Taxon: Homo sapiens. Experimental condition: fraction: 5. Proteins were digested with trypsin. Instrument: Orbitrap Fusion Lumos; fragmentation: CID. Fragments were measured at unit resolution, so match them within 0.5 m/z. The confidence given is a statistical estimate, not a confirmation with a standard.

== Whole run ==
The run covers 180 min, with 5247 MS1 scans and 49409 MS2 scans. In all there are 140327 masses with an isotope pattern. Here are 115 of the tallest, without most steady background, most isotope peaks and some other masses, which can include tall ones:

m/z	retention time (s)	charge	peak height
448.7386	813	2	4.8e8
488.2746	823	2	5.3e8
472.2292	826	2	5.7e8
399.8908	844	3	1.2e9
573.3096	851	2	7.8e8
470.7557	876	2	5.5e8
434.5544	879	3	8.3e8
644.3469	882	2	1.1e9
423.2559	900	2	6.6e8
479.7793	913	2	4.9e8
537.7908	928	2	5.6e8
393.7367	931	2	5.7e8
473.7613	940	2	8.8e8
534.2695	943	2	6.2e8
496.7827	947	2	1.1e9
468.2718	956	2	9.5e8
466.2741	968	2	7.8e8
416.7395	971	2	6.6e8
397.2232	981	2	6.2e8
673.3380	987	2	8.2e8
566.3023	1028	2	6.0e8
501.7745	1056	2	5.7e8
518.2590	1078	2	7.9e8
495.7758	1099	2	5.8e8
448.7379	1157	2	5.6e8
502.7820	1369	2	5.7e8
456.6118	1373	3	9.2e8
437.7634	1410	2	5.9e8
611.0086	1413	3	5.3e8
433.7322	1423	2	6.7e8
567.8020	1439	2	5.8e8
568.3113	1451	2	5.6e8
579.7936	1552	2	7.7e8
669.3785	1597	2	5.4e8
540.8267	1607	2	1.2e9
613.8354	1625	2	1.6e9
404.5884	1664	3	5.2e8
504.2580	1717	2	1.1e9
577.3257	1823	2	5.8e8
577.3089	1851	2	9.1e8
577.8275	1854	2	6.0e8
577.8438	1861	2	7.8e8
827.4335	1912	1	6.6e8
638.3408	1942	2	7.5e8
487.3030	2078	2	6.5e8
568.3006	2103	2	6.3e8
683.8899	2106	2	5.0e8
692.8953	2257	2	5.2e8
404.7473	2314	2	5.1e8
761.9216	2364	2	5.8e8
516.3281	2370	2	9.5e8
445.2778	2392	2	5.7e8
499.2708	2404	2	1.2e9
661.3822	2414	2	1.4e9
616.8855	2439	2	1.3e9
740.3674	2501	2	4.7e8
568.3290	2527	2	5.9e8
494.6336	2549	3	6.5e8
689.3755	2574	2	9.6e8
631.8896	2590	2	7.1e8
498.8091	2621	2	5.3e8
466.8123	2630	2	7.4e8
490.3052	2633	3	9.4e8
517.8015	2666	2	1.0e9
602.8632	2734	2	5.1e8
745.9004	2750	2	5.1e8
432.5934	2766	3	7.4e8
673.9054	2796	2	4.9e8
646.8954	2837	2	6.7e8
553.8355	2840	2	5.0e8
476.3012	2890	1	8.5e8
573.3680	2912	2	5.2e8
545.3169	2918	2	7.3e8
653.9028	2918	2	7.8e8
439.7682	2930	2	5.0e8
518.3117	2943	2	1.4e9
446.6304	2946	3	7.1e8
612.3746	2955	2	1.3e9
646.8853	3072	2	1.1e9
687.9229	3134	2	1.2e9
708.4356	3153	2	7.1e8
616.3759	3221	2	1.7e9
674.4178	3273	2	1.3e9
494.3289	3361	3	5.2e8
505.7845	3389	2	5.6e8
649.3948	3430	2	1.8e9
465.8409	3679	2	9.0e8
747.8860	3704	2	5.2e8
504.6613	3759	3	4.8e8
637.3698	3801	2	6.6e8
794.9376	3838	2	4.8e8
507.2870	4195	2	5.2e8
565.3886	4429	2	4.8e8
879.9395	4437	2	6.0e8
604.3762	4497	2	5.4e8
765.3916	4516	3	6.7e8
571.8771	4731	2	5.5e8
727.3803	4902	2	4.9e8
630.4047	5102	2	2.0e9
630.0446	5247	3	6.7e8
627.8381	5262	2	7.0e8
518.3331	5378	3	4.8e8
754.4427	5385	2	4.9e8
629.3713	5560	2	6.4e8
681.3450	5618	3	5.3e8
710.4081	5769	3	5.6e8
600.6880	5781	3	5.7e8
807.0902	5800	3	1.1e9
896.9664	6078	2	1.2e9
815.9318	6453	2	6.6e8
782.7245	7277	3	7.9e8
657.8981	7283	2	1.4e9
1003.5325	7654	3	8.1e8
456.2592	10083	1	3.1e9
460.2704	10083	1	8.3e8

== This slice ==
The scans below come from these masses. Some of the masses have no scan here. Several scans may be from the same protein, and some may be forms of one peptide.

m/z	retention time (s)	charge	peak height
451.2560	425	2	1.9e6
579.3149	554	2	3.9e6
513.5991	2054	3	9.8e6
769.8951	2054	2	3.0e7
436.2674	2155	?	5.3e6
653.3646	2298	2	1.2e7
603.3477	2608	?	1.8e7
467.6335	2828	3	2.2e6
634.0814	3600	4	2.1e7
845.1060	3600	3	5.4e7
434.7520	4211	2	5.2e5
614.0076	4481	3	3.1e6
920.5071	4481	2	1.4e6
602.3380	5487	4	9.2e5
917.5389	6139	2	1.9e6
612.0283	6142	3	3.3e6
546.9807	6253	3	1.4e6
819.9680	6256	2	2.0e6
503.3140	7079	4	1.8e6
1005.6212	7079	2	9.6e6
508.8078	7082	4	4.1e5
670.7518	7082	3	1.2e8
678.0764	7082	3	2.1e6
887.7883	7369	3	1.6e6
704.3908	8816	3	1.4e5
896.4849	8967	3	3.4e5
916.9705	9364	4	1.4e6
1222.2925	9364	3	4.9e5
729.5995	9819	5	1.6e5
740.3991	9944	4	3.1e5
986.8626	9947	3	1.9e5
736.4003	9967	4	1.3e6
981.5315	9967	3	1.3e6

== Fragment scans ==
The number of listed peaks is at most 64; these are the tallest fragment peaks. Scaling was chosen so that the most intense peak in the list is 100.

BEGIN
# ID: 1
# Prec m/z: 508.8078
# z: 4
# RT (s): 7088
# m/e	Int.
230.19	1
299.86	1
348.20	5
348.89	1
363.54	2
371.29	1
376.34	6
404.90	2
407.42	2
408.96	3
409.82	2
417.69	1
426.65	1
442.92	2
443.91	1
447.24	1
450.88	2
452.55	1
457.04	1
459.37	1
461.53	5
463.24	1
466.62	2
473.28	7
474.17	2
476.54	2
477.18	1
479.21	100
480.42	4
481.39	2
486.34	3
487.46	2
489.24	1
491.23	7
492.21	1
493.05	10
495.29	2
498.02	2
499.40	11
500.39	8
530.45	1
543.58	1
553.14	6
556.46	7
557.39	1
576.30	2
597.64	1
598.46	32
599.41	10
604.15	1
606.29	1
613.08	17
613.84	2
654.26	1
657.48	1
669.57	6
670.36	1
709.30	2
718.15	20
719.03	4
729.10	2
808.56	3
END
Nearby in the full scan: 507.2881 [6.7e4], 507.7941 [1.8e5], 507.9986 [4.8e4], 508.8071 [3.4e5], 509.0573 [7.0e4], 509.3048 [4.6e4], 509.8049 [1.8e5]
First choice: [TMT6plex]-VLGVPIIVQASQAEK[TMT6plex], carrying a sodium ion in place of a proton (+21.982 Da) at an undetermined site (good)
From: RNA-binding protein 39 (RBM39, Q14498)
Matched peaks: 598.46: b4+ or y3+; 718.15: y11++ or b12++; 613.08: y9++; 499.40: b3+; 556.46: y8++; 669.57: y10++; 376.34: y1+; 461.53: b7++; 808.56: b6+; 442.92: y6++

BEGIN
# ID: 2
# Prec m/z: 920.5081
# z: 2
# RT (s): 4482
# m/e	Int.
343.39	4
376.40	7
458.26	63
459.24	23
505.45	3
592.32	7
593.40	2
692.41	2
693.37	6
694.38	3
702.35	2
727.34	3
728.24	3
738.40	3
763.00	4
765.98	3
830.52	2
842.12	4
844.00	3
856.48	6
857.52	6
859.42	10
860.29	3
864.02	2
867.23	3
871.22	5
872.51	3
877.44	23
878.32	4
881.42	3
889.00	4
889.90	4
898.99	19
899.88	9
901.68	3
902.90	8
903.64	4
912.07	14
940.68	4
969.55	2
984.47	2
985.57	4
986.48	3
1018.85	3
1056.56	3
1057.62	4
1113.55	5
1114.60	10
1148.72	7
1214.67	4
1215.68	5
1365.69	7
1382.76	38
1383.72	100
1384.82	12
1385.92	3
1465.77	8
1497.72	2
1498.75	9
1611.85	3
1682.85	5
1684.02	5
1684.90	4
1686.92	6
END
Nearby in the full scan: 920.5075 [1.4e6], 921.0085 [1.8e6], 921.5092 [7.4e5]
First choice: [TMT6plex]-LDPATGSLYTSEK[TMT6plex] (firm)
From: Protocadherin Fat 1 (FAT1, Q14517)
Matched peaks: 458.26: b2+; 1382.76: y11+; 459.24: b2+ isotope; 592.32: y3+; 1365.69: y11-NH3+; 693.37: y4+; 856.48: y5+; 1113.55: y8+; 1214.67: y9+; 1056.56: y7+; 694.38: y4+ isotope; 727.34: b5+; 593.40: y3+ isotope; 1497.72: y12+; 984.47: b8+; 969.55: y6+

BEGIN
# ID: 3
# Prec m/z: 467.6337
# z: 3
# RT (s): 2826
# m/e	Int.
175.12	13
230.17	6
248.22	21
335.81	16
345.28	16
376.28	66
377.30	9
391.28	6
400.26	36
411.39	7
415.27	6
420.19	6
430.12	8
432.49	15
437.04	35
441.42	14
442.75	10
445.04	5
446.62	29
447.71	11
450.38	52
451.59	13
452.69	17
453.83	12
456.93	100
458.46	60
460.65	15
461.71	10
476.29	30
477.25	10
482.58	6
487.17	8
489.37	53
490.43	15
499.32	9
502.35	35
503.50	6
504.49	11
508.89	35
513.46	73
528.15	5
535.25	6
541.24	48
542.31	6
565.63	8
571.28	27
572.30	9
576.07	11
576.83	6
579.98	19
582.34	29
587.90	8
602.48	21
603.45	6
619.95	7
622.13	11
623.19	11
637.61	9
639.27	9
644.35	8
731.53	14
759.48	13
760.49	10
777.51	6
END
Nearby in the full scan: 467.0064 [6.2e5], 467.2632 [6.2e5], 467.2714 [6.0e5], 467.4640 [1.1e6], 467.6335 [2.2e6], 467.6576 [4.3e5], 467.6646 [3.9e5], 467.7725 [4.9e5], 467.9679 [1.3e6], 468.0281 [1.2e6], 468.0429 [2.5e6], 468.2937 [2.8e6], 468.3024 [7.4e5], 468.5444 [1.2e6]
First choice: [TMT6plex]-QIAQEIIK[TMT6plex] (good)
Matched peaks: 456.93: b6++; 513.46: b7++; 376.28: y1+; 489.37: y2+; 400.26: b5++; 602.48: y3+; 335.81: b4++; 490.43: y2+ isotope; 731.53: y4+; 504.49: b7-H2O++; 377.30: y1+ isotope; 391.28: b5-H2O++; 603.45: y3+ isotope

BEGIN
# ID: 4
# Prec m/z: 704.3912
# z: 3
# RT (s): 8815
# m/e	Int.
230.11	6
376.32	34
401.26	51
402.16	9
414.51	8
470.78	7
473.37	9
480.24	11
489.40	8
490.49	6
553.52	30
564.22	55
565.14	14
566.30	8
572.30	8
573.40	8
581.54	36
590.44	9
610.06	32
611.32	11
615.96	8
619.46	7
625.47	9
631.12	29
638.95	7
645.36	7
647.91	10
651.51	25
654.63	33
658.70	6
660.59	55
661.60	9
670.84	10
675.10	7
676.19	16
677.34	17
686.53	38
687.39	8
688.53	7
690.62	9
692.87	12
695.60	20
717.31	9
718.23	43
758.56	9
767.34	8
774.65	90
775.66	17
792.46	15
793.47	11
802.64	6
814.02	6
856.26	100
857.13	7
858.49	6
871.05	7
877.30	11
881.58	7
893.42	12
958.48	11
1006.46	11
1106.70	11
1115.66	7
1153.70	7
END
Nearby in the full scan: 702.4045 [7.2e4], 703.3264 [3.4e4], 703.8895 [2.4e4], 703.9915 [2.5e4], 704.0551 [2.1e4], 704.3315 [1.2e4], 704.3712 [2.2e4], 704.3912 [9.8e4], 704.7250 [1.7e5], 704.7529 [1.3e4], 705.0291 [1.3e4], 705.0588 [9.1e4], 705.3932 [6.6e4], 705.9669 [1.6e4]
First choice: [TMT6plex]-STLINSLFLTDLYPER (firm)
From: Septin-2 (SEPTIN2, Q15019)
Matched peaks: 856.26: b13++; 774.65: b12++; 660.59: b10++; 564.22: y4+; 401.26: y3+; 718.23: b11++; 610.06: b9++; 553.52: b8++; 651.51: b10-H2O++; 677.34: y5+; 792.46: y6+; 565.14: y4+ isotope; 893.42: y7+; 958.48: b7+; 1006.46: y8+; 402.16: y3+ isotope; 758.56: b5+; 1153.70: y9+

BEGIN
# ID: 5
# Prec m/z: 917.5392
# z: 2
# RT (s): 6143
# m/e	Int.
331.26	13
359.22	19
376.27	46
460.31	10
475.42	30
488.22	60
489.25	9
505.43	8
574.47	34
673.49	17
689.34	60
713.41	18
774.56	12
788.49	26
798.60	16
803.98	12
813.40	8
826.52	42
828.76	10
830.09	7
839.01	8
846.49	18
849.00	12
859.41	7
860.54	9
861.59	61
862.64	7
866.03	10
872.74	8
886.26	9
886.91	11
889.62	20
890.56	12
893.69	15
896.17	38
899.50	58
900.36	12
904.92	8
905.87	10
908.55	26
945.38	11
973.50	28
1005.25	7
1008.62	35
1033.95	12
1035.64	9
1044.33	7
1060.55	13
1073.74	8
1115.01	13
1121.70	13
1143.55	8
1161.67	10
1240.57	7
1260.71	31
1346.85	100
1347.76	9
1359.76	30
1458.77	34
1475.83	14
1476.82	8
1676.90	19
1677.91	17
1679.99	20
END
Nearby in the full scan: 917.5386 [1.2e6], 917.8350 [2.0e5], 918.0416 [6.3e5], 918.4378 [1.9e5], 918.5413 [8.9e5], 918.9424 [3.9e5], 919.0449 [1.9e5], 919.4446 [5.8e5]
First choice: [TMT6plex]-EEPQLFSTVVVK[TMT6plex] (firm)
From: Protocadherin Fat 1 (FAT1, Q14517)
Matched peaks: 1346.85: y10+; 861.59: y6+; 488.22: b2+; 376.27: y1+; 826.52: b5+; 1008.62: y7+; 1458.77: b11+; 574.47: y3+; 1260.71: b9+; 1359.76: b10+; 475.42: y2+; 973.50: b6+; 908.55: precursor-H2O++; 359.22: b1+; 713.41: b4+; 673.49: y4+; 1475.83: y11+; 1060.55: b7+; 1121.70: y8+; 331.26: a1+; 774.56: y5+; 1161.67: b8+; 460.31: a2+; 1347.76: y10+ isotope; 489.25: b2+ isotope; 1476.82: y11+ isotope; 1143.55: b8-H2O+; 862.64: y6+ isotope

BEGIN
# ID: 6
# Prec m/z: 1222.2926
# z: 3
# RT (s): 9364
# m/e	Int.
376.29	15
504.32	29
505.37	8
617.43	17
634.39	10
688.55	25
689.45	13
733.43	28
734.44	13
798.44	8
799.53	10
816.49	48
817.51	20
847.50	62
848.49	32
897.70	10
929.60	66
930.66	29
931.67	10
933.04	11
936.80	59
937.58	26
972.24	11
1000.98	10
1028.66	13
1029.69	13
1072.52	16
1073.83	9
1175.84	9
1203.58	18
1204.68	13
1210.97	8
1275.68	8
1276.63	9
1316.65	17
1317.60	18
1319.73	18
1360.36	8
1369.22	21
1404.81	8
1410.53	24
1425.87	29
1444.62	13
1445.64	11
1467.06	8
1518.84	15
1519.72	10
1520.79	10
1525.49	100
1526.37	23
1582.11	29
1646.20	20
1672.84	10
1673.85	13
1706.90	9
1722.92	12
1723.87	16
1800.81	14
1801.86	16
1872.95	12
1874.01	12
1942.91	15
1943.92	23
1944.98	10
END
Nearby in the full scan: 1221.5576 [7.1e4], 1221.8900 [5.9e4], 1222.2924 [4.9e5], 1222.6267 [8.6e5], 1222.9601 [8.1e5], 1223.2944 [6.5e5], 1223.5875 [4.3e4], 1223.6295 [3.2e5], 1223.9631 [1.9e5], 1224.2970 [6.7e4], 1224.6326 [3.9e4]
First choice: [TMT6plex]-STSEVNPQMLQDLQAAGFDEDMVIQALQK[TMT6plex] (firm)
From: Serine/threonine-protein kinase LATS1 (LATS1, O95835)
Matched peaks: 929.60: y6+; 847.50: b6+; 936.80: b15++; 816.49: y5+; 848.49: b6+ isotope; 504.32: y2+; 930.66: y6+ isotope; 733.43: b5+; 688.55: y4+; 817.51: y5+ isotope; 1203.58: b9+; 1316.65: b10+; 617.43: y3+; 1072.52: b8+; 1801.86: b14+ isotope; 1723.87: y13+ isotope; 1518.84: y11+; 1942.91: b16+; 376.29: y1+; 1800.81: b14+; 689.45: y4+ isotope; 1204.68: b9+ isotope; 1444.62: b11+; 734.44: b5+ isotope; 1028.66: y7+; 1722.92: y13+; 1445.64: b11+ isotope; 972.24: b16++; 933.04: y15++; 1519.72: y11+ isotope; 1000.98: b17++; 634.39: b4+; 799.53: y5-NH3+; 1672.84: b13+; 897.70: y14++; 798.44: y5-H2O+; 1467.06: y24++

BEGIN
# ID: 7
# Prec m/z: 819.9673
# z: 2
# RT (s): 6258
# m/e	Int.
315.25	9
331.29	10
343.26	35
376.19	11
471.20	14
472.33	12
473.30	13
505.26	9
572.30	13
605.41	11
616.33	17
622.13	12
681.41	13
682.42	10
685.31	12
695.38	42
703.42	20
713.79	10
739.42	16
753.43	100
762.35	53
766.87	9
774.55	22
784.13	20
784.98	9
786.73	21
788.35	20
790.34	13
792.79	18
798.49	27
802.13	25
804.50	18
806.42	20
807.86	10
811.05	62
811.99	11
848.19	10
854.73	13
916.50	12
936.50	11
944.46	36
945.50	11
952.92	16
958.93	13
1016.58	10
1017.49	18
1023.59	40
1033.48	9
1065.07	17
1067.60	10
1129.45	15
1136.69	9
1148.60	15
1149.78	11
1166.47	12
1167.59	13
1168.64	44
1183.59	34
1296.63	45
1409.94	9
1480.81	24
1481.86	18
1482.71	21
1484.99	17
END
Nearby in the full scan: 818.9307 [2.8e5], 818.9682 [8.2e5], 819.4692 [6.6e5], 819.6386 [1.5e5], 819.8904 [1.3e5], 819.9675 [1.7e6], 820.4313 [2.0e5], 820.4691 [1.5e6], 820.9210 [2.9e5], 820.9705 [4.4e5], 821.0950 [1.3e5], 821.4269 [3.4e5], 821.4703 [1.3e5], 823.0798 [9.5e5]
First choice: [TMT6plex]-ILC[Carbamidomethyl]SIQGFK[TMT6plex]D (firm)
From: Ephrin type-A receptor 1 (EPHA1, P21709)
Matched peaks: 753.43: b9++; 811.05: precursor-H2O++; 1296.63: y9+; 695.38: y4+; 1023.59: y7+; 944.46: b6+; 343.26: b1+; 1183.59: y8+; 798.49: b5-H2O+; 703.42: b4+; 806.42: y5-NH3+; 616.33: b3+; 1148.60: b8+; 473.30: y2-H2O+; 685.31: b4-H2O+; 916.50: a6+; 945.50: b6+ isotope; 1149.78: b8+ isotope; 936.50: y6+; 315.25: a1+

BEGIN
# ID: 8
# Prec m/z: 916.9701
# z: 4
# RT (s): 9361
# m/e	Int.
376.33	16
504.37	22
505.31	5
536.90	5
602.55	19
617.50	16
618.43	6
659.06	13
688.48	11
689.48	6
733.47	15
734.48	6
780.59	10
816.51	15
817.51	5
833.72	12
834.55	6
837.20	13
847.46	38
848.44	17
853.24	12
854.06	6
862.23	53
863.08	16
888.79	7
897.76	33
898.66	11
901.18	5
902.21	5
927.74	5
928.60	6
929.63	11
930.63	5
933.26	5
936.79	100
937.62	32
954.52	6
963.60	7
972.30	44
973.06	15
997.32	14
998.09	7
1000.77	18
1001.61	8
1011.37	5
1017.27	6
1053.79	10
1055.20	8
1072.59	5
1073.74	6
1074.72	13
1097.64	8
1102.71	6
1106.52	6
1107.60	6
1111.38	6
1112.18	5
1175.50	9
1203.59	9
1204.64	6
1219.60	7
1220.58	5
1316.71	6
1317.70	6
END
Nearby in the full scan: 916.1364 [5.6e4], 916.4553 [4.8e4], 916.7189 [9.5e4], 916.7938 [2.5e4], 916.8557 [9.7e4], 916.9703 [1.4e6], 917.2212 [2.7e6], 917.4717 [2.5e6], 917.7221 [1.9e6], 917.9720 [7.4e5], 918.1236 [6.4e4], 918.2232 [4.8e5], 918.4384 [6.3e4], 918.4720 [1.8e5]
Same neutral mass as scan 6, at another charge and at about the same time. Recurring here: scan 6's y1+, y2+, y3+, y4+, y5+, y6+, y14++ and y15++.
First choice: [TMT6plex]-STSEVNPQMLQDLQAAGFDEDMVIQALQK[TMT6plex] (firm)
From: Serine/threonine-protein kinase LATS1 (LATS1, O95835)
Matched peaks: 936.79: b15++; 862.23: y13++; 972.30: b16++; 847.46: b6+; 897.76: y14++; 504.37: y2+; 602.55: b9++; 1000.77: b17++; 848.44: b6+ isotope; 376.33: y1+; 617.50: y3+; 733.47: b5+; 816.51: y5+; 997.32: y16++; 837.20: b13++; 659.06: b10++; 833.72: y12++; 688.48: y4+; 929.63: y6+; 1053.79: y17++; 780.59: b12++; 1203.59: b9+; 1204.64: b9+ isotope; 689.48: y4+ isotope; 734.48: b5+ isotope; 1316.71: b10+; 618.43: y3+ isotope; 1317.70: b10+ isotope; 930.63: y6+ isotope; 817.51: y5+ isotope; 933.26: y15++; 901.18: b14++; 1072.59: b8+

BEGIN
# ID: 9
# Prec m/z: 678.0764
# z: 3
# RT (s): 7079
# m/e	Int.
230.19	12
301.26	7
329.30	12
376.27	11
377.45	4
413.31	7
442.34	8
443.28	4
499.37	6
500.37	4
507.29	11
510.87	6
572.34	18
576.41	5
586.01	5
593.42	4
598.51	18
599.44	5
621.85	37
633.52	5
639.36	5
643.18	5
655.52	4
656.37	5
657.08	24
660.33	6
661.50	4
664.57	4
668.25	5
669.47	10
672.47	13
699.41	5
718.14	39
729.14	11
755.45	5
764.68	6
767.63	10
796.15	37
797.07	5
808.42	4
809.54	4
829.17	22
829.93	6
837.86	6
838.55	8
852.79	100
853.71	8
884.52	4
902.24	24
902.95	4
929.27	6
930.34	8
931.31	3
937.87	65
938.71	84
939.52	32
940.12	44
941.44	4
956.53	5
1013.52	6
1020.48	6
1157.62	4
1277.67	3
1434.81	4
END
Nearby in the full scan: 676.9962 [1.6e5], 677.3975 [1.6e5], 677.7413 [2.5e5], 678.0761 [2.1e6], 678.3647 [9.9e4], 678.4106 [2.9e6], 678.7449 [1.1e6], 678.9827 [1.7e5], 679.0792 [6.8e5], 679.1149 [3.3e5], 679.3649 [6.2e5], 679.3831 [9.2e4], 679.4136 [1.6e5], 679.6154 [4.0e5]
The same neutral mass as scan 1, in a different charge state and at about the same time. The peaks in common include that scan's b3+, y1+ and y10++.
First choice: [TMT6plex]-VLGVPIIVQASQAEK[TMT6plex] with a sodium ion in place of a proton (+21.982 Da); the site is not settled (good)
From: RNA-binding protein 39 (RBM39, Q14498)
Matched peaks: 852.79: y14++; 718.14: y11++ or b12++; 796.15: y13++; 829.17: b14++; 598.51: b4+; 672.47: precursor-H2O+++; 329.30: b1+; 376.27: y1+; 767.63: y12++; 669.47: y10++; 442.34: b2+; 301.26: a1+; 499.37: b3+; 510.87: b8++; 599.44: b4+ isotope; 884.52: y6+; 377.45: y1+ isotope

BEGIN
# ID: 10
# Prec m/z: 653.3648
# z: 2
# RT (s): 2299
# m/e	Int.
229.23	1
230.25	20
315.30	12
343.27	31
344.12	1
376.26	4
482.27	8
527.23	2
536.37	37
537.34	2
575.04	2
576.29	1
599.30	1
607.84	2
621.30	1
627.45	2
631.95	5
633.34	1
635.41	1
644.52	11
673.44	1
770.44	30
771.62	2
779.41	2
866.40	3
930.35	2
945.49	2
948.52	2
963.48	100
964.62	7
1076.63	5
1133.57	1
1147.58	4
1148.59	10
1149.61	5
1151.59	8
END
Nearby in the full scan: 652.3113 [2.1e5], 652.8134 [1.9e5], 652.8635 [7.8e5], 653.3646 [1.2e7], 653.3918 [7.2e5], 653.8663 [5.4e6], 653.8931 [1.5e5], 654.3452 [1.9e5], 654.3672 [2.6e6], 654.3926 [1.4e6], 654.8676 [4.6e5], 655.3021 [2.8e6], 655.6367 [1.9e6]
First choice: [TMT6plex]-LPSQDC[Carbamidomethyl]K[TMT6plex] (firm)
From: Ephrin type-A receptor 1 (EPHA1, P21709)
Matched peaks: 963.48: y6+; 536.37: y2+; 343.27: b1+; 770.44: b5+; 315.30: a1+; 644.52: precursor-H2O++; 482.27: y6++; 964.62: y6+ isotope; 376.26: y1+; 866.40: y5+; 930.35: b6+; 779.41: y4+; 771.62: b5+ isotope; 537.34: y2+ isotope; 945.49: y6-H2O+

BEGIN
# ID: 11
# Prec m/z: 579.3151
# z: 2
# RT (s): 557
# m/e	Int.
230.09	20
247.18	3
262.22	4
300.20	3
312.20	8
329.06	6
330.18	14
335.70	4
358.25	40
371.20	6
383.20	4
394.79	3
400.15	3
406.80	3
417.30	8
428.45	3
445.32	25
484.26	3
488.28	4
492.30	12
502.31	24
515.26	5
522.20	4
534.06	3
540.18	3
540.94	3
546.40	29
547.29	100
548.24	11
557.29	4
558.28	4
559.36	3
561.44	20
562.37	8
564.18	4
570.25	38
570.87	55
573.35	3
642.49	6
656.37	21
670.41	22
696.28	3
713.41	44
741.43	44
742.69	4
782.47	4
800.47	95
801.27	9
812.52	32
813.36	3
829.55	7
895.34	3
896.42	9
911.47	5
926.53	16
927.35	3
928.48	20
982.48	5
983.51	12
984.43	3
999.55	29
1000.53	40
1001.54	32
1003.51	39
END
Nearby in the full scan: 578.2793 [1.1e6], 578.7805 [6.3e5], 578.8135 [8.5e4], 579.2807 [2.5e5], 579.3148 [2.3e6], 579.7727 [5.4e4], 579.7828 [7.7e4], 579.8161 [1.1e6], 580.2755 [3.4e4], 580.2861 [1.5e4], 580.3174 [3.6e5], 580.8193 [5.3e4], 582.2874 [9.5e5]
First choice: [TMT6plex]-QSGPAAANGR (firm)
From: E3 ubiquitin-protein ligase ZNRF2 (ZNRF2, Q8NHG8)
Matched peaks: 800.47: y9+; 741.43: b6+; 713.41: y8+; 358.25: b1+; 570.25: precursor-H2O++; 812.52: b7+; 445.32: b2+; 502.31: b3+; 670.41: b5+; 656.37: y7+; 926.53: b8+; 330.18: a1+; 983.51: b9+; 417.30: a2+ or y4+; 782.47: y9-H2O+; 488.28: y5+; 400.15: y4-NH3+; 984.43: b9+ isotope; 696.28: y8-NH3+; 484.26: b3-H2O+; 813.36: b7+ isotope; 927.35: b8+ isotope

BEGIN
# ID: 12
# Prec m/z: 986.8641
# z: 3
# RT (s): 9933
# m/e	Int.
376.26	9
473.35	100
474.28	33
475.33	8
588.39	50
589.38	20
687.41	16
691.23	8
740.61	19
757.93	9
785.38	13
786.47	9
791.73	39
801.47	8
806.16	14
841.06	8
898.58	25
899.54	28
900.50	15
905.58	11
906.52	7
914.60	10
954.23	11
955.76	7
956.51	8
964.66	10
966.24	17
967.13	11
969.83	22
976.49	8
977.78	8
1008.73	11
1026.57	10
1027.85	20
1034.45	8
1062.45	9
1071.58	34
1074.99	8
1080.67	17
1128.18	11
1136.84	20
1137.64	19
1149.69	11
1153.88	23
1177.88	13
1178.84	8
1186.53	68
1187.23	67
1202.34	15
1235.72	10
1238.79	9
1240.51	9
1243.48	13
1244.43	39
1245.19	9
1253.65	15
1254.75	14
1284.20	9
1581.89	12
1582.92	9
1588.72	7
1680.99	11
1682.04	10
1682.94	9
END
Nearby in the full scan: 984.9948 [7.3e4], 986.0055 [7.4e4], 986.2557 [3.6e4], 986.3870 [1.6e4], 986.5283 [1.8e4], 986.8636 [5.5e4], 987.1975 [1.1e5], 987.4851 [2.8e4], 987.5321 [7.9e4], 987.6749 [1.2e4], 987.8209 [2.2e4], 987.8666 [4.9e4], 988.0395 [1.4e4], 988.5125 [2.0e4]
First choice: [TMT6plex]-ELEALIQNLDNVVEDSM[Oxidation]LVDPK[TMT6plex] (firm)
From: Vigilin (HDLBP, Q00341)
Matched peaks: 473.35: y2+; 1186.53: b19++; 588.39: y3+; 1244.43: y20++; 791.73: b12++; 474.28: y2+ isotope; 898.58: b6+; 1136.84: b18++; 589.38: y3+ isotope; 687.41: y4+; 1253.65: b9+; 1254.75: b9+ isotope; 785.38: b5+; 1581.89: b12+; 1149.69: y8+; 954.23: b15-H2O++; 905.58: b14++; 1680.99: b13+; 1682.04: b13+ isotope; 1026.57: b7+; 376.26: y1+; 1582.92: b12+ isotope; 841.06: b13++; 1034.45: y7+

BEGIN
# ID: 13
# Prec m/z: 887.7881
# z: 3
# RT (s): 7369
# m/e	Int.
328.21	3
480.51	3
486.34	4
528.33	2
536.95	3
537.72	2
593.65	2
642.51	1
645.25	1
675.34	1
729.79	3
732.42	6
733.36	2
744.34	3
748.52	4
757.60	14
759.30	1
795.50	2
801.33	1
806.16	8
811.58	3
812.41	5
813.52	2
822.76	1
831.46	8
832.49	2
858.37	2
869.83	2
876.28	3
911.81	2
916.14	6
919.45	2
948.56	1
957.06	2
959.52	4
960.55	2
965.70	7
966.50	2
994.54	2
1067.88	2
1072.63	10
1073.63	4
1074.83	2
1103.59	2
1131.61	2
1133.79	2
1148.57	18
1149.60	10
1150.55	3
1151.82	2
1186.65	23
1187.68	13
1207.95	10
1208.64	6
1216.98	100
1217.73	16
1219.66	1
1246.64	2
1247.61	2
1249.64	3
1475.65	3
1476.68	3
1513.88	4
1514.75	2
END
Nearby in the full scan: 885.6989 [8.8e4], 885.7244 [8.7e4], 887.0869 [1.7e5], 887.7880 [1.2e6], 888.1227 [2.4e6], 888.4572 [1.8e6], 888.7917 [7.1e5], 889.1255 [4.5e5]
First choice: [TMT6plex]-QQPTQFINPETPGYVGFANLPN (firm)
From: Septin-2 (SEPTIN2, Q15019)
Matched peaks: 1216.98: b20++; 1186.65: b8+; 1148.57: y11+; 757.60: b11++; 1187.68: b8+ isotope; 1072.63: b7+; 1207.95: b20-H2O++; 1149.60: y11+ isotope; 831.46: y8+; 806.16: b12++; 965.70: b15++; 732.42: y7+; 916.14: b14++; 812.41: b5+; 959.52: b6+; 1513.88: b11+; 1073.63: b7+ isotope; 486.34: b2+; 748.52: b11-H2O++; 1475.65: y14+; 1476.68: y14+ isotope; 1249.64: y12+; 1514.75: b11+ isotope; 832.49: y8+ isotope; 994.54: y9+; 960.55: b6+ isotope; 528.33: y5+; 733.36: y7+ isotope; 675.34: y6+

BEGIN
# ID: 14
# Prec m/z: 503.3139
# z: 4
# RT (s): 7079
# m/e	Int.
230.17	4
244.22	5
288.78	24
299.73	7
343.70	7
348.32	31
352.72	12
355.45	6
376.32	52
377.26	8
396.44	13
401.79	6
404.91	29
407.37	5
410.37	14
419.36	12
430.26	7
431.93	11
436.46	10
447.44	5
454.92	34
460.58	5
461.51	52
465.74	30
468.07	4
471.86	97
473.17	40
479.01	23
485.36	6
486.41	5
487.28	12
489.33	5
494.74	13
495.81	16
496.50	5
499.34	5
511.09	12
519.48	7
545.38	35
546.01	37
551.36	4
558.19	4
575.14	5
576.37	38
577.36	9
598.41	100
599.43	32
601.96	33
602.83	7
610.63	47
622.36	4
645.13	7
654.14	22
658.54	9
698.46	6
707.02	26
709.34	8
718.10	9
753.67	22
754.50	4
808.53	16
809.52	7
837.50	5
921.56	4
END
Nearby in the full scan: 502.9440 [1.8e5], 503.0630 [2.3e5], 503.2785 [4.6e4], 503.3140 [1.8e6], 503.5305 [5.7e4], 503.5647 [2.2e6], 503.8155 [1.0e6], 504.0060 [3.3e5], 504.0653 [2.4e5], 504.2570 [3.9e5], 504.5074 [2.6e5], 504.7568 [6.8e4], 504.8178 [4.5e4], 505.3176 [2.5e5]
Relative to scan 1, this peptide measures about 21.98 Da lighter. The peaks in common include that scan's b3+, b6+, b7++ and y1+. Shifted by that mass, divided by the ion's charge: that scan's y6++ to 431.93, y8++ to 545.38, y9++ to 601.96, y10++ to 658.54.
First choice: [TMT6plex]-VLGVPIIVQASQAEK[TMT6plex] (firm)
From: RNA-binding protein 39 (RBM39, Q14498)
Matched peaks: 598.41: b4+; 461.51: b7++; 376.32: y1+; 610.63: b10++; 576.37: y3+; 545.38: y8++; 601.96: y9++; 599.43: b4+ isotope; 404.91: b6++; 707.02: y11++; 288.78: y3++; 654.14: b11++; 753.67: b13++; 495.81: y7++; 808.53: b6+; 396.44: y5++; 511.09: b8++; 352.72: y4++; 431.93: y6++; 718.10: b12++; 658.54: y10++; 577.36: y3+ isotope; 377.26: y1+ isotope; 809.52: b6+ isotope; 499.34: b3+; 921.56: b7+

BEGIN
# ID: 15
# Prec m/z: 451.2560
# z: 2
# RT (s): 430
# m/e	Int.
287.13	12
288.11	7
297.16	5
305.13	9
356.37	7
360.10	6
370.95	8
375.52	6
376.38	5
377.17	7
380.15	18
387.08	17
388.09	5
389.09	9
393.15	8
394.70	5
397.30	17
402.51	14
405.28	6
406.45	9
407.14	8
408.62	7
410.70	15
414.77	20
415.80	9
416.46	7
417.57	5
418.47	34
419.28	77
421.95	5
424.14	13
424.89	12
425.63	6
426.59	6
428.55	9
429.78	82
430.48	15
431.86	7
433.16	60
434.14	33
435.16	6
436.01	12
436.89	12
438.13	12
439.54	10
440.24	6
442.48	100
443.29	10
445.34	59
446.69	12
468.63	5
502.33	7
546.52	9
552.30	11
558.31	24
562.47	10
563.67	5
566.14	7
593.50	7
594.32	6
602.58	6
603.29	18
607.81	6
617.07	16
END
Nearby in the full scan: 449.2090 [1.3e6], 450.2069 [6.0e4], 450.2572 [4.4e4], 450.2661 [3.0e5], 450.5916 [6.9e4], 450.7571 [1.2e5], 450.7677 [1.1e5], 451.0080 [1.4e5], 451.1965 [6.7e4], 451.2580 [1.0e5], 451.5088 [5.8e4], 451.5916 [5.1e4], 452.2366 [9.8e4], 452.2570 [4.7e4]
First choice: [TMT6plex]-GGAGTGPR (speculative)
From: Isoform 1 of Transcription factor COE4 (EBF4, Q9BQW3-1), if the peptide is right
Matched peaks: 442.48: precursor-H2O++; 558.31: y6+; 397.30: b3-H2O+; 387.08: a3+; 287.13: b1+

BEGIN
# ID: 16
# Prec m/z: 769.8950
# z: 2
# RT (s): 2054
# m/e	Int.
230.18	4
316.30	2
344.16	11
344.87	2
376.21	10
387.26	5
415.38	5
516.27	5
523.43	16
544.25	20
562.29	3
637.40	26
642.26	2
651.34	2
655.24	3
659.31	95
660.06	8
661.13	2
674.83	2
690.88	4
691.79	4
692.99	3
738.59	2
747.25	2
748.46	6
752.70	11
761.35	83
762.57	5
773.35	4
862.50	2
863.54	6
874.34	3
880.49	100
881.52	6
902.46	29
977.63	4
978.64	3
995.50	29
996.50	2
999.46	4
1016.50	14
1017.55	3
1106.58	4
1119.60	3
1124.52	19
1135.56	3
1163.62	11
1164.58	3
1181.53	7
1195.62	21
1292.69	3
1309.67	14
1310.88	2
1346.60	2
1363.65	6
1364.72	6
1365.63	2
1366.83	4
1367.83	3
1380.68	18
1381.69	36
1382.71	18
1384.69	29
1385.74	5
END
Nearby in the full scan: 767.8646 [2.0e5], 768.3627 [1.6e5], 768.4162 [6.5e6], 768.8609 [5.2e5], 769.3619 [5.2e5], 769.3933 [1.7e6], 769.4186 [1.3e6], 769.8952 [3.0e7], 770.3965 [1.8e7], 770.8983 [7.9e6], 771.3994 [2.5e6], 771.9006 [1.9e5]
First choice: [TMT6plex]-NAEDNENFK[TMT6plex] (firm)
From: CXXC motif containing zinc binding protein (CZIB, Q9NWV4)
Matched peaks: 880.49: y5+; 659.31: b4+; 902.46: b6+; 995.50: y6+; 637.40: y3+; 1195.62: y8+; 544.25: b3+; 1124.52: y7+; 523.43: y2+; 1016.50: b7+; 1163.62: b8+; 344.16: b1+; 376.21: y1+; 863.54: y5-NH3+; 748.46: y4-H2O+; 881.52: y5+ isotope; 516.27: a3+; 415.38: b2+; 387.26: a2+; 1106.58: y7-H2O+; 999.46: b7-NH3+; 773.35: b5+; 977.63: y6-H2O+; 1017.55: b7+ isotope; 1135.56: a8+; 978.64: y6-H2O+ isotope; 1164.58: b8+ isotope; 316.30: a1+; 642.26: b4-NH3+; 996.50: y6+ isotope; 862.50: y5-H2O+

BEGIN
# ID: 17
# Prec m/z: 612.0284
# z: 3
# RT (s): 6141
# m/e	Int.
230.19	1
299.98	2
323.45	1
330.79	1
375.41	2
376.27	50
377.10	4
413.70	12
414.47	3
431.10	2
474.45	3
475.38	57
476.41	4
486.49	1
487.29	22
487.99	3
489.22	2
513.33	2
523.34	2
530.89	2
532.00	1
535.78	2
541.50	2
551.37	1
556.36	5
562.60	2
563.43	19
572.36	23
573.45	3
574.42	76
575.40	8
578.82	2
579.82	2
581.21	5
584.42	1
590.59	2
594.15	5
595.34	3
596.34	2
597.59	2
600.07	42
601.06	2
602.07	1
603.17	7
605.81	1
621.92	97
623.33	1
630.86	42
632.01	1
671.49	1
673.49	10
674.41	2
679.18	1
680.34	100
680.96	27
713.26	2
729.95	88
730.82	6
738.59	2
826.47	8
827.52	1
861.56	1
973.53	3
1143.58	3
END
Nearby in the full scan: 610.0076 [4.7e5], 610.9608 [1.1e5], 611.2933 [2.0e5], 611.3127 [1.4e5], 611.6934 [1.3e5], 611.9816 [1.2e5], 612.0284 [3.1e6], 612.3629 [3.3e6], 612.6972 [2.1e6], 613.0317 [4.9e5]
Same neutral mass as scan 5, at another charge and at about the same time. Shared peaks include scan 5's b4+, b5+, b6+, y1+, y2+, y3+, y4+ and y6+.
First choice: [TMT6plex]-EEPQLFSTVVVK[TMT6plex] (firm)
From: Protocadherin Fat 1 (FAT1, Q14517)
Matched peaks: 680.34: b10++; 621.92: b9-H2O++; 729.95: b11++; 574.42: y3+; 475.38: y2+; 376.27: y1+; 630.86: b9++; 572.36: b8-H2O++; 487.29: b6++; 413.70: b5++; 673.49: y4+; 575.40: y3+ isotope; 826.47: b5+; 556.36: y3-H2O+; 581.21: b8++; 476.41: y2+ isotope; 377.10: y1+ isotope; 973.53: b6+; 1143.58: b8-H2O+; 738.59: y11++; 530.89: b7++; 674.41: y4+ isotope; 713.26: b4+; 861.56: y6+; 827.52: b5+ isotope

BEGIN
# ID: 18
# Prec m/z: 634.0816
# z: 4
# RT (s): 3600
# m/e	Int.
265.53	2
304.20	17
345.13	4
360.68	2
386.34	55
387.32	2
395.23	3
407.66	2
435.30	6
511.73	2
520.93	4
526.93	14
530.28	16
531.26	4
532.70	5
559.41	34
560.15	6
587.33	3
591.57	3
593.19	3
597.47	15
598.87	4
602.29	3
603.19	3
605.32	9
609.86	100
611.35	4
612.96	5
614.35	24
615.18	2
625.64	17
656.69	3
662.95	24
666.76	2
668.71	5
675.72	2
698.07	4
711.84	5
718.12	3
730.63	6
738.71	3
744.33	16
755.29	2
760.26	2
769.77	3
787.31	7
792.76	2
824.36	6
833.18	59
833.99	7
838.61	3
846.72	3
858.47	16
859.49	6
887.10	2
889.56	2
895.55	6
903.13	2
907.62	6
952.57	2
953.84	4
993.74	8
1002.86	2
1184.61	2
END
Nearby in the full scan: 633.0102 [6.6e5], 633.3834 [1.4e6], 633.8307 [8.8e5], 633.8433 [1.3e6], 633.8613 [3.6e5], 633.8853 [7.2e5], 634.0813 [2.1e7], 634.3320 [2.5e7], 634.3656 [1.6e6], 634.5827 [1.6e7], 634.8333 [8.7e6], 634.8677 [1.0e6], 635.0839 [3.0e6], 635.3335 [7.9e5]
First choice: [TMT6plex]-DK[TMT6plex]S[Phospho]PVREPIDNLTPEER (good)
From: RNA-binding protein 39 (RBM39, Q14498)
Matched peaks: 609.86: precursor-H3PO4++++; 833.18: y14++; 386.34: b3-H3PO4++; 559.41: b10+++; 662.95: b13-H2O+++; 614.35: y5-NH3+; 304.20: y2+; 530.28: y4+; 744.33: y6+; 858.47: y7+; 597.47: b11+++; 526.93: b10-H3PO4+++; 605.32: y15-H2O+++; 859.49: y7+ isotope; 895.55: b11++; 531.26: y4+ isotope; 345.13: b1+; 953.84: b13-H3PO4++; 838.61: b10++; 846.72: b11-H3PO4++; 615.18: y5-NH3+ isotope; 903.13: b12-H3PO4++

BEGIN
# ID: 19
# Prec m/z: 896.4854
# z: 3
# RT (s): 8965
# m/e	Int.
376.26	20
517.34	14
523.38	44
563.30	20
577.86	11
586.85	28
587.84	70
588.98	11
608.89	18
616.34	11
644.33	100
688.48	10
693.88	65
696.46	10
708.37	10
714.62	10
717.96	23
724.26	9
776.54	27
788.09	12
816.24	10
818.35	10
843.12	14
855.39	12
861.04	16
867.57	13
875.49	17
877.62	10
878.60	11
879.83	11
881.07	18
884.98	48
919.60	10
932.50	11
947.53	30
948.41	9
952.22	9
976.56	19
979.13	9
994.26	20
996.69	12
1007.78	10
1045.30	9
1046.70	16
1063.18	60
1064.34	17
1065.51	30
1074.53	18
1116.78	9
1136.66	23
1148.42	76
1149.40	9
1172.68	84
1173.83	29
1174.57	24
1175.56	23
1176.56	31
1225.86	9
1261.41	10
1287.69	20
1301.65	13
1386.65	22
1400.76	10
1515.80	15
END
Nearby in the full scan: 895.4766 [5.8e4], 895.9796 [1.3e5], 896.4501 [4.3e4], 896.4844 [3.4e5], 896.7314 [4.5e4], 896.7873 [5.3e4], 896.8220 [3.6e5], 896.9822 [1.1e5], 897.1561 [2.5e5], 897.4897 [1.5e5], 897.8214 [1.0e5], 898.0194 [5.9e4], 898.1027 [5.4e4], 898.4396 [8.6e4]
First choice: [TMT6plex]-TPPYEDLEIVEPVTVNVFLQR (firm)
From: Transcription factor RelB (RELB, Q01201)
Matched peaks: 644.33: y5-H2O+ or b9++; 1172.68: y10+; 587.84: b8++; 693.88: b10++; 1063.18: b17++; 523.38: b7++; 947.53: b15-H2O++; 1173.83: y10+ isotope; 586.85: y10++; 776.54: y6+; 1174.57: b8+; 1136.66: b18++; 1386.65: b10+; 1287.69: b9+; 563.30: y4+; 976.56: y8+; 875.49: y7+; 1515.80: b11+; 1301.65: y11+; 577.86: y10-H2O++; 932.50: b6+; 878.60: y15++; 1400.76: y12+; 688.48: b4+

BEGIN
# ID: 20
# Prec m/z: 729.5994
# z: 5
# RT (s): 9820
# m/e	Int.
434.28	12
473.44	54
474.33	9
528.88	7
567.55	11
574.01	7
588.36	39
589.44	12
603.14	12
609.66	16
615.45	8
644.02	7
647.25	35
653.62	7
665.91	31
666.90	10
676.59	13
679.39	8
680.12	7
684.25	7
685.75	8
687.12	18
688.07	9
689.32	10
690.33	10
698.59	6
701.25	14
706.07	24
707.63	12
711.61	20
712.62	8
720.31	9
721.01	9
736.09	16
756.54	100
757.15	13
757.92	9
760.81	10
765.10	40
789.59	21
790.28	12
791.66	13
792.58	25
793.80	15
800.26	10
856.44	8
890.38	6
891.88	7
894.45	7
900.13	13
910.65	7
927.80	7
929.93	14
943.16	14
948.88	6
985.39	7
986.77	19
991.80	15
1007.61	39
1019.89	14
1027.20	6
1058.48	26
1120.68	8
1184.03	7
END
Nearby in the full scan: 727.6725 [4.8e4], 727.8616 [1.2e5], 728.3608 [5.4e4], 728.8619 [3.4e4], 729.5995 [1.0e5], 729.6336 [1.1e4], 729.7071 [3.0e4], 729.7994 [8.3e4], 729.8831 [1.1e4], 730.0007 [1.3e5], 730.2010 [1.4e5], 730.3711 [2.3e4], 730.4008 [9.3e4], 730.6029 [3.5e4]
First choice: [TMT6plex]-EAQK[TMT6plex]ELEALIQNLDNVVEDSM[Oxidation]LVDPK[TMT6plex] (firm)
From: Vigilin (HDLBP, Q00341)
Matched peaks: 473.44: y2+; 588.36: y3+; 792.58: b10++; 736.09: b9++; 589.44: y3+ isotope; 689.32: y10++; 474.33: y2+ isotope; 679.39: b8++; 856.44: b11++; 644.02: b7++

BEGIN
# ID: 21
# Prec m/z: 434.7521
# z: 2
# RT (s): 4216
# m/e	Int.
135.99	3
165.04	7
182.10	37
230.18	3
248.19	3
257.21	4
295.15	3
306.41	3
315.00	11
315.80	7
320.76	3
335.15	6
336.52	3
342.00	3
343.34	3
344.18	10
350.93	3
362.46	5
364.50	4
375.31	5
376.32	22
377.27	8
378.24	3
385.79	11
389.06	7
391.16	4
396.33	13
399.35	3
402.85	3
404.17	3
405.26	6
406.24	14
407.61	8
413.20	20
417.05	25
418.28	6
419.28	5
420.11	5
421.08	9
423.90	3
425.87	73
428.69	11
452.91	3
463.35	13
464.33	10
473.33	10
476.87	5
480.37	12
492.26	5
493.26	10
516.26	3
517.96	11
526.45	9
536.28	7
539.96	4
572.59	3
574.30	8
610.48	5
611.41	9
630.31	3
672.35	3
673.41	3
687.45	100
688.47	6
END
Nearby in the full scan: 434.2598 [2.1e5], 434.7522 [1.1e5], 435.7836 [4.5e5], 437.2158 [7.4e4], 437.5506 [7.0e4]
First choice: not identified

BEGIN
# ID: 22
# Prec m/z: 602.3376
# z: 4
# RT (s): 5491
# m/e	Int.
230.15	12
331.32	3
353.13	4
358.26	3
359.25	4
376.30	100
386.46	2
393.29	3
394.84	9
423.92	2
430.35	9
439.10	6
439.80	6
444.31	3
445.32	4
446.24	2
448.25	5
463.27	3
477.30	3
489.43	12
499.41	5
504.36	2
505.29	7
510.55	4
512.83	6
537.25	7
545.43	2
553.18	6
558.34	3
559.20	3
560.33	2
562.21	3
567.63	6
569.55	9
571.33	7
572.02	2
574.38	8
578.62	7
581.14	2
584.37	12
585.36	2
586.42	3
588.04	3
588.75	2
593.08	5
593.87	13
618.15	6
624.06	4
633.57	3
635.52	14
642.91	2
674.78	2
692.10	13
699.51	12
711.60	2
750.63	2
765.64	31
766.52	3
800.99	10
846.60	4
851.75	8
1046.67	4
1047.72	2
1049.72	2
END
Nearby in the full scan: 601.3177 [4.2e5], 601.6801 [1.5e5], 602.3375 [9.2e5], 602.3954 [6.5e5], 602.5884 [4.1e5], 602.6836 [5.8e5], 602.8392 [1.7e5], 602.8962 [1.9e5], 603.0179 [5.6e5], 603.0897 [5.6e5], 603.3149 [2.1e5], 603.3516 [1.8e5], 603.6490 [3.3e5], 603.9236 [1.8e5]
First choice: [TMT6plex]-HLGPATAFLQRPYFDSK[TMT6plex] (firm)
From: Protocadherin Fat 1 (FAT1, Q14517)
Matched peaks: 376.30: y1+; 765.64: y10++; 635.52: y8++; 692.10: y9++; 800.99: y11++; 430.35: b7-H2O++; 569.55: b9++; 394.84: b6-H2O++; 851.75: y12++; 537.25: b3+; 512.83: b8++; 633.57: b10++; 463.27: y2+; 711.60: b11++

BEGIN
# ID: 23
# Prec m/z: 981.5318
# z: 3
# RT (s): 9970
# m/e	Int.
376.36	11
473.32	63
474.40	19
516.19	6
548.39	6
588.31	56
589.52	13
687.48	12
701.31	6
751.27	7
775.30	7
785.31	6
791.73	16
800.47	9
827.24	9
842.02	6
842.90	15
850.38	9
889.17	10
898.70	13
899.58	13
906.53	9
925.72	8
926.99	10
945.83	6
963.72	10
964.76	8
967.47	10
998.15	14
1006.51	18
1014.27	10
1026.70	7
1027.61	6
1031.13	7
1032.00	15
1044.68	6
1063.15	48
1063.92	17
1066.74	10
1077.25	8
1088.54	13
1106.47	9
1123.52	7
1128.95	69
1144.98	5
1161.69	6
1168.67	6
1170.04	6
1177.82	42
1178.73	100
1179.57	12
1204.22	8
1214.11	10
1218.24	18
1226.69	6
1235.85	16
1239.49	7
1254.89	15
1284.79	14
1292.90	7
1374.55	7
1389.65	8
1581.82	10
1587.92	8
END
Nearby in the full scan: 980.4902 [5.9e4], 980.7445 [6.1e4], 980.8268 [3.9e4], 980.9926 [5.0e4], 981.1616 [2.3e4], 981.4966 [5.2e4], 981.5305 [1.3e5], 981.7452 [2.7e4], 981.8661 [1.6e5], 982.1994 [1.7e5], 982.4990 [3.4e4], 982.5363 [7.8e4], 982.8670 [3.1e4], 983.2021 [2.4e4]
Compared with scan 12, this peptide measures about 16.00 Da lighter. Recurring here: scan 12's b6+, b7+, b12+, b12++, y1+, y2+, y3+ and y4+. Shifted by that mass, divided by the ion's charge: scan 12's b18++ to 1128.95.
First choice: [TMT6plex]-ELEALIQNLDNVVEDSMLVDPK[TMT6plex] (firm)
From: Vigilin (HDLBP, Q00341)
Matched peaks: 1128.95: b18++; 473.32: y2+; 588.31: y3+; 1063.15: b17-H2O++; 1177.82: b19++; 474.40: y2+ isotope; 1006.51: b16++; 1235.85: b20++ or b9-H2O+; 791.73: b12++; 898.70: b6+; 687.48: y4+; 376.36: y1+; 1581.82: b12+; 1014.27: y16-H2O++; 800.47: y5+; 1026.70: b7+; 1292.90: y21++; 1226.69: b20-H2O++; 1027.61: b7+ isotope

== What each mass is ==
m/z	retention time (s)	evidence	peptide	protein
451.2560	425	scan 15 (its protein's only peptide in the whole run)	[TMT6plex]-GGAGTGPR (only a guess)	EBF4, if the peptide is right (rests on one peptide)
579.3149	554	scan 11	[TMT6plex]-QSGPAAANGR	ZNRF2
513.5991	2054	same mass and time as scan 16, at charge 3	[TMT6plex]-NAEDNENFK[TMT6plex]	CZIB
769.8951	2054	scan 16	[TMT6plex]-NAEDNENFK[TMT6plex]	CZIB
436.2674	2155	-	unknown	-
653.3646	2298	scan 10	[TMT6plex]-LPSQDC[Carbamidomethyl]K[TMT6plex]	EPHA1
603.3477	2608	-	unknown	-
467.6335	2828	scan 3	[TMT6plex]-QIAQEIIK[TMT6plex]	-
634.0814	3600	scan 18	[TMT6plex]-DK[TMT6plex]S[Phospho]PVREPIDNLTPEER	RBM39
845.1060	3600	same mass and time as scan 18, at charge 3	[TMT6plex]-DK[TMT6plex]S[Phospho]PVREPIDNLTPEER	RBM39
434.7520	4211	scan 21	unknown	-
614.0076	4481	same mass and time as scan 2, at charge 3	[TMT6plex]-LDPATGSLYTSEK[TMT6plex]	FAT1
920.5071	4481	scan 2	[TMT6plex]-LDPATGSLYTSEK[TMT6plex]	FAT1
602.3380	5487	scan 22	[TMT6plex]-HLGPATAFLQRPYFDSK[TMT6plex]	FAT1
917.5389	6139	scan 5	[TMT6plex]-EEPQLFSTVVVK[TMT6plex]	FAT1
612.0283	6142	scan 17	[TMT6plex]-EEPQLFSTVVVK[TMT6plex]	FAT1
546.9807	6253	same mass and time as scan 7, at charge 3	[TMT6plex]-ILC[Carbamidomethyl]SIQGFK[TMT6plex]D	EPHA1
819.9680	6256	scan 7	[TMT6plex]-ILC[Carbamidomethyl]SIQGFK[TMT6plex]D	EPHA1
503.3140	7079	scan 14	[TMT6plex]-VLGVPIIVQASQAEK[TMT6plex]	RBM39
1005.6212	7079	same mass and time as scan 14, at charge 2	[TMT6plex]-VLGVPIIVQASQAEK[TMT6plex]	RBM39
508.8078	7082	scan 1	[TMT6plex]-VLGVPIIVQASQAEK[TMT6plex], carrying a sodium ion in place of a proton (+21.982 Da) at an undetermined site	RBM39
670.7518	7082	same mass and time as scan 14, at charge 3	[TMT6plex]-VLGVPIIVQASQAEK[TMT6plex]	RBM39
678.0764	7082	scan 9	[TMT6plex]-VLGVPIIVQASQAEK[TMT6plex] with a sodium ion in place of a proton (+21.982 Da); the site is not settled	RBM39
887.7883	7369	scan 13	[TMT6plex]-QQPTQFINPETPGYVGFANLPN	SEPTIN2
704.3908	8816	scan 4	[TMT6plex]-STLINSLFLTDLYPER	SEPTIN2
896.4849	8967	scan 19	[TMT6plex]-TPPYEDLEIVEPVTVNVFLQR	RELB
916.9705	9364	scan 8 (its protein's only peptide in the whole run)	[TMT6plex]-STSEVNPQMLQDLQAAGFDEDMVIQALQK[TMT6plex]	LATS1 (rests on one peptide)
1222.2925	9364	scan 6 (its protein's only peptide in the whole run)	[TMT6plex]-STSEVNPQMLQDLQAAGFDEDMVIQALQK[TMT6plex]	LATS1 (rests on one peptide)
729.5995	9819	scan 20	[TMT6plex]-EAQK[TMT6plex]ELEALIQNLDNVVEDSM[Oxidation]LVDPK[TMT6plex]	HDLBP
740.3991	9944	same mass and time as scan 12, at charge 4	[TMT6plex]-ELEALIQNLDNVVEDSM[Oxidation]LVDPK[TMT6plex]	HDLBP
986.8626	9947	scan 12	[TMT6plex]-ELEALIQNLDNVVEDSM[Oxidation]LVDPK[TMT6plex]	HDLBP
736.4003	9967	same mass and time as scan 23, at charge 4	[TMT6plex]-ELEALIQNLDNVVEDSMLVDPK[TMT6plex]	HDLBP
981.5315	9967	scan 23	[TMT6plex]-ELEALIQNLDNVVEDSMLVDPK[TMT6plex]	HDLBP

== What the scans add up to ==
- Scans 1, 9, 14 and 18: 2 peptides of RNA-binding protein 39 (RBM39, Q14498). These scans cover residues 134-150 and 218-232 of its 530 residues.
- Scans 2, 5, 17 and 22: 3 peptides of Protocadherin Fat 1 (FAT1, Q14517). These scans cover residues 903-914, 1507-1519 and 4220-4236 of its 4588 residues.
- Scans 4 and 13: 2 peptides of Septin-2 (SEPTIN2, Q15019). These scans cover residues 4-25 and 51-66 of its 361 residues.
- Scans 7 and 10: 2 peptides of Ephrin type-A receptor 1 (EPHA1, P21709). These scans cover residues 645-651 and 967-976 of its 976 residues.
- Scans 12, 20 and 23: 2 peptides of Vigilin (HDLBP, Q00341). These scans cover residues 785-810 of its 1268 residues.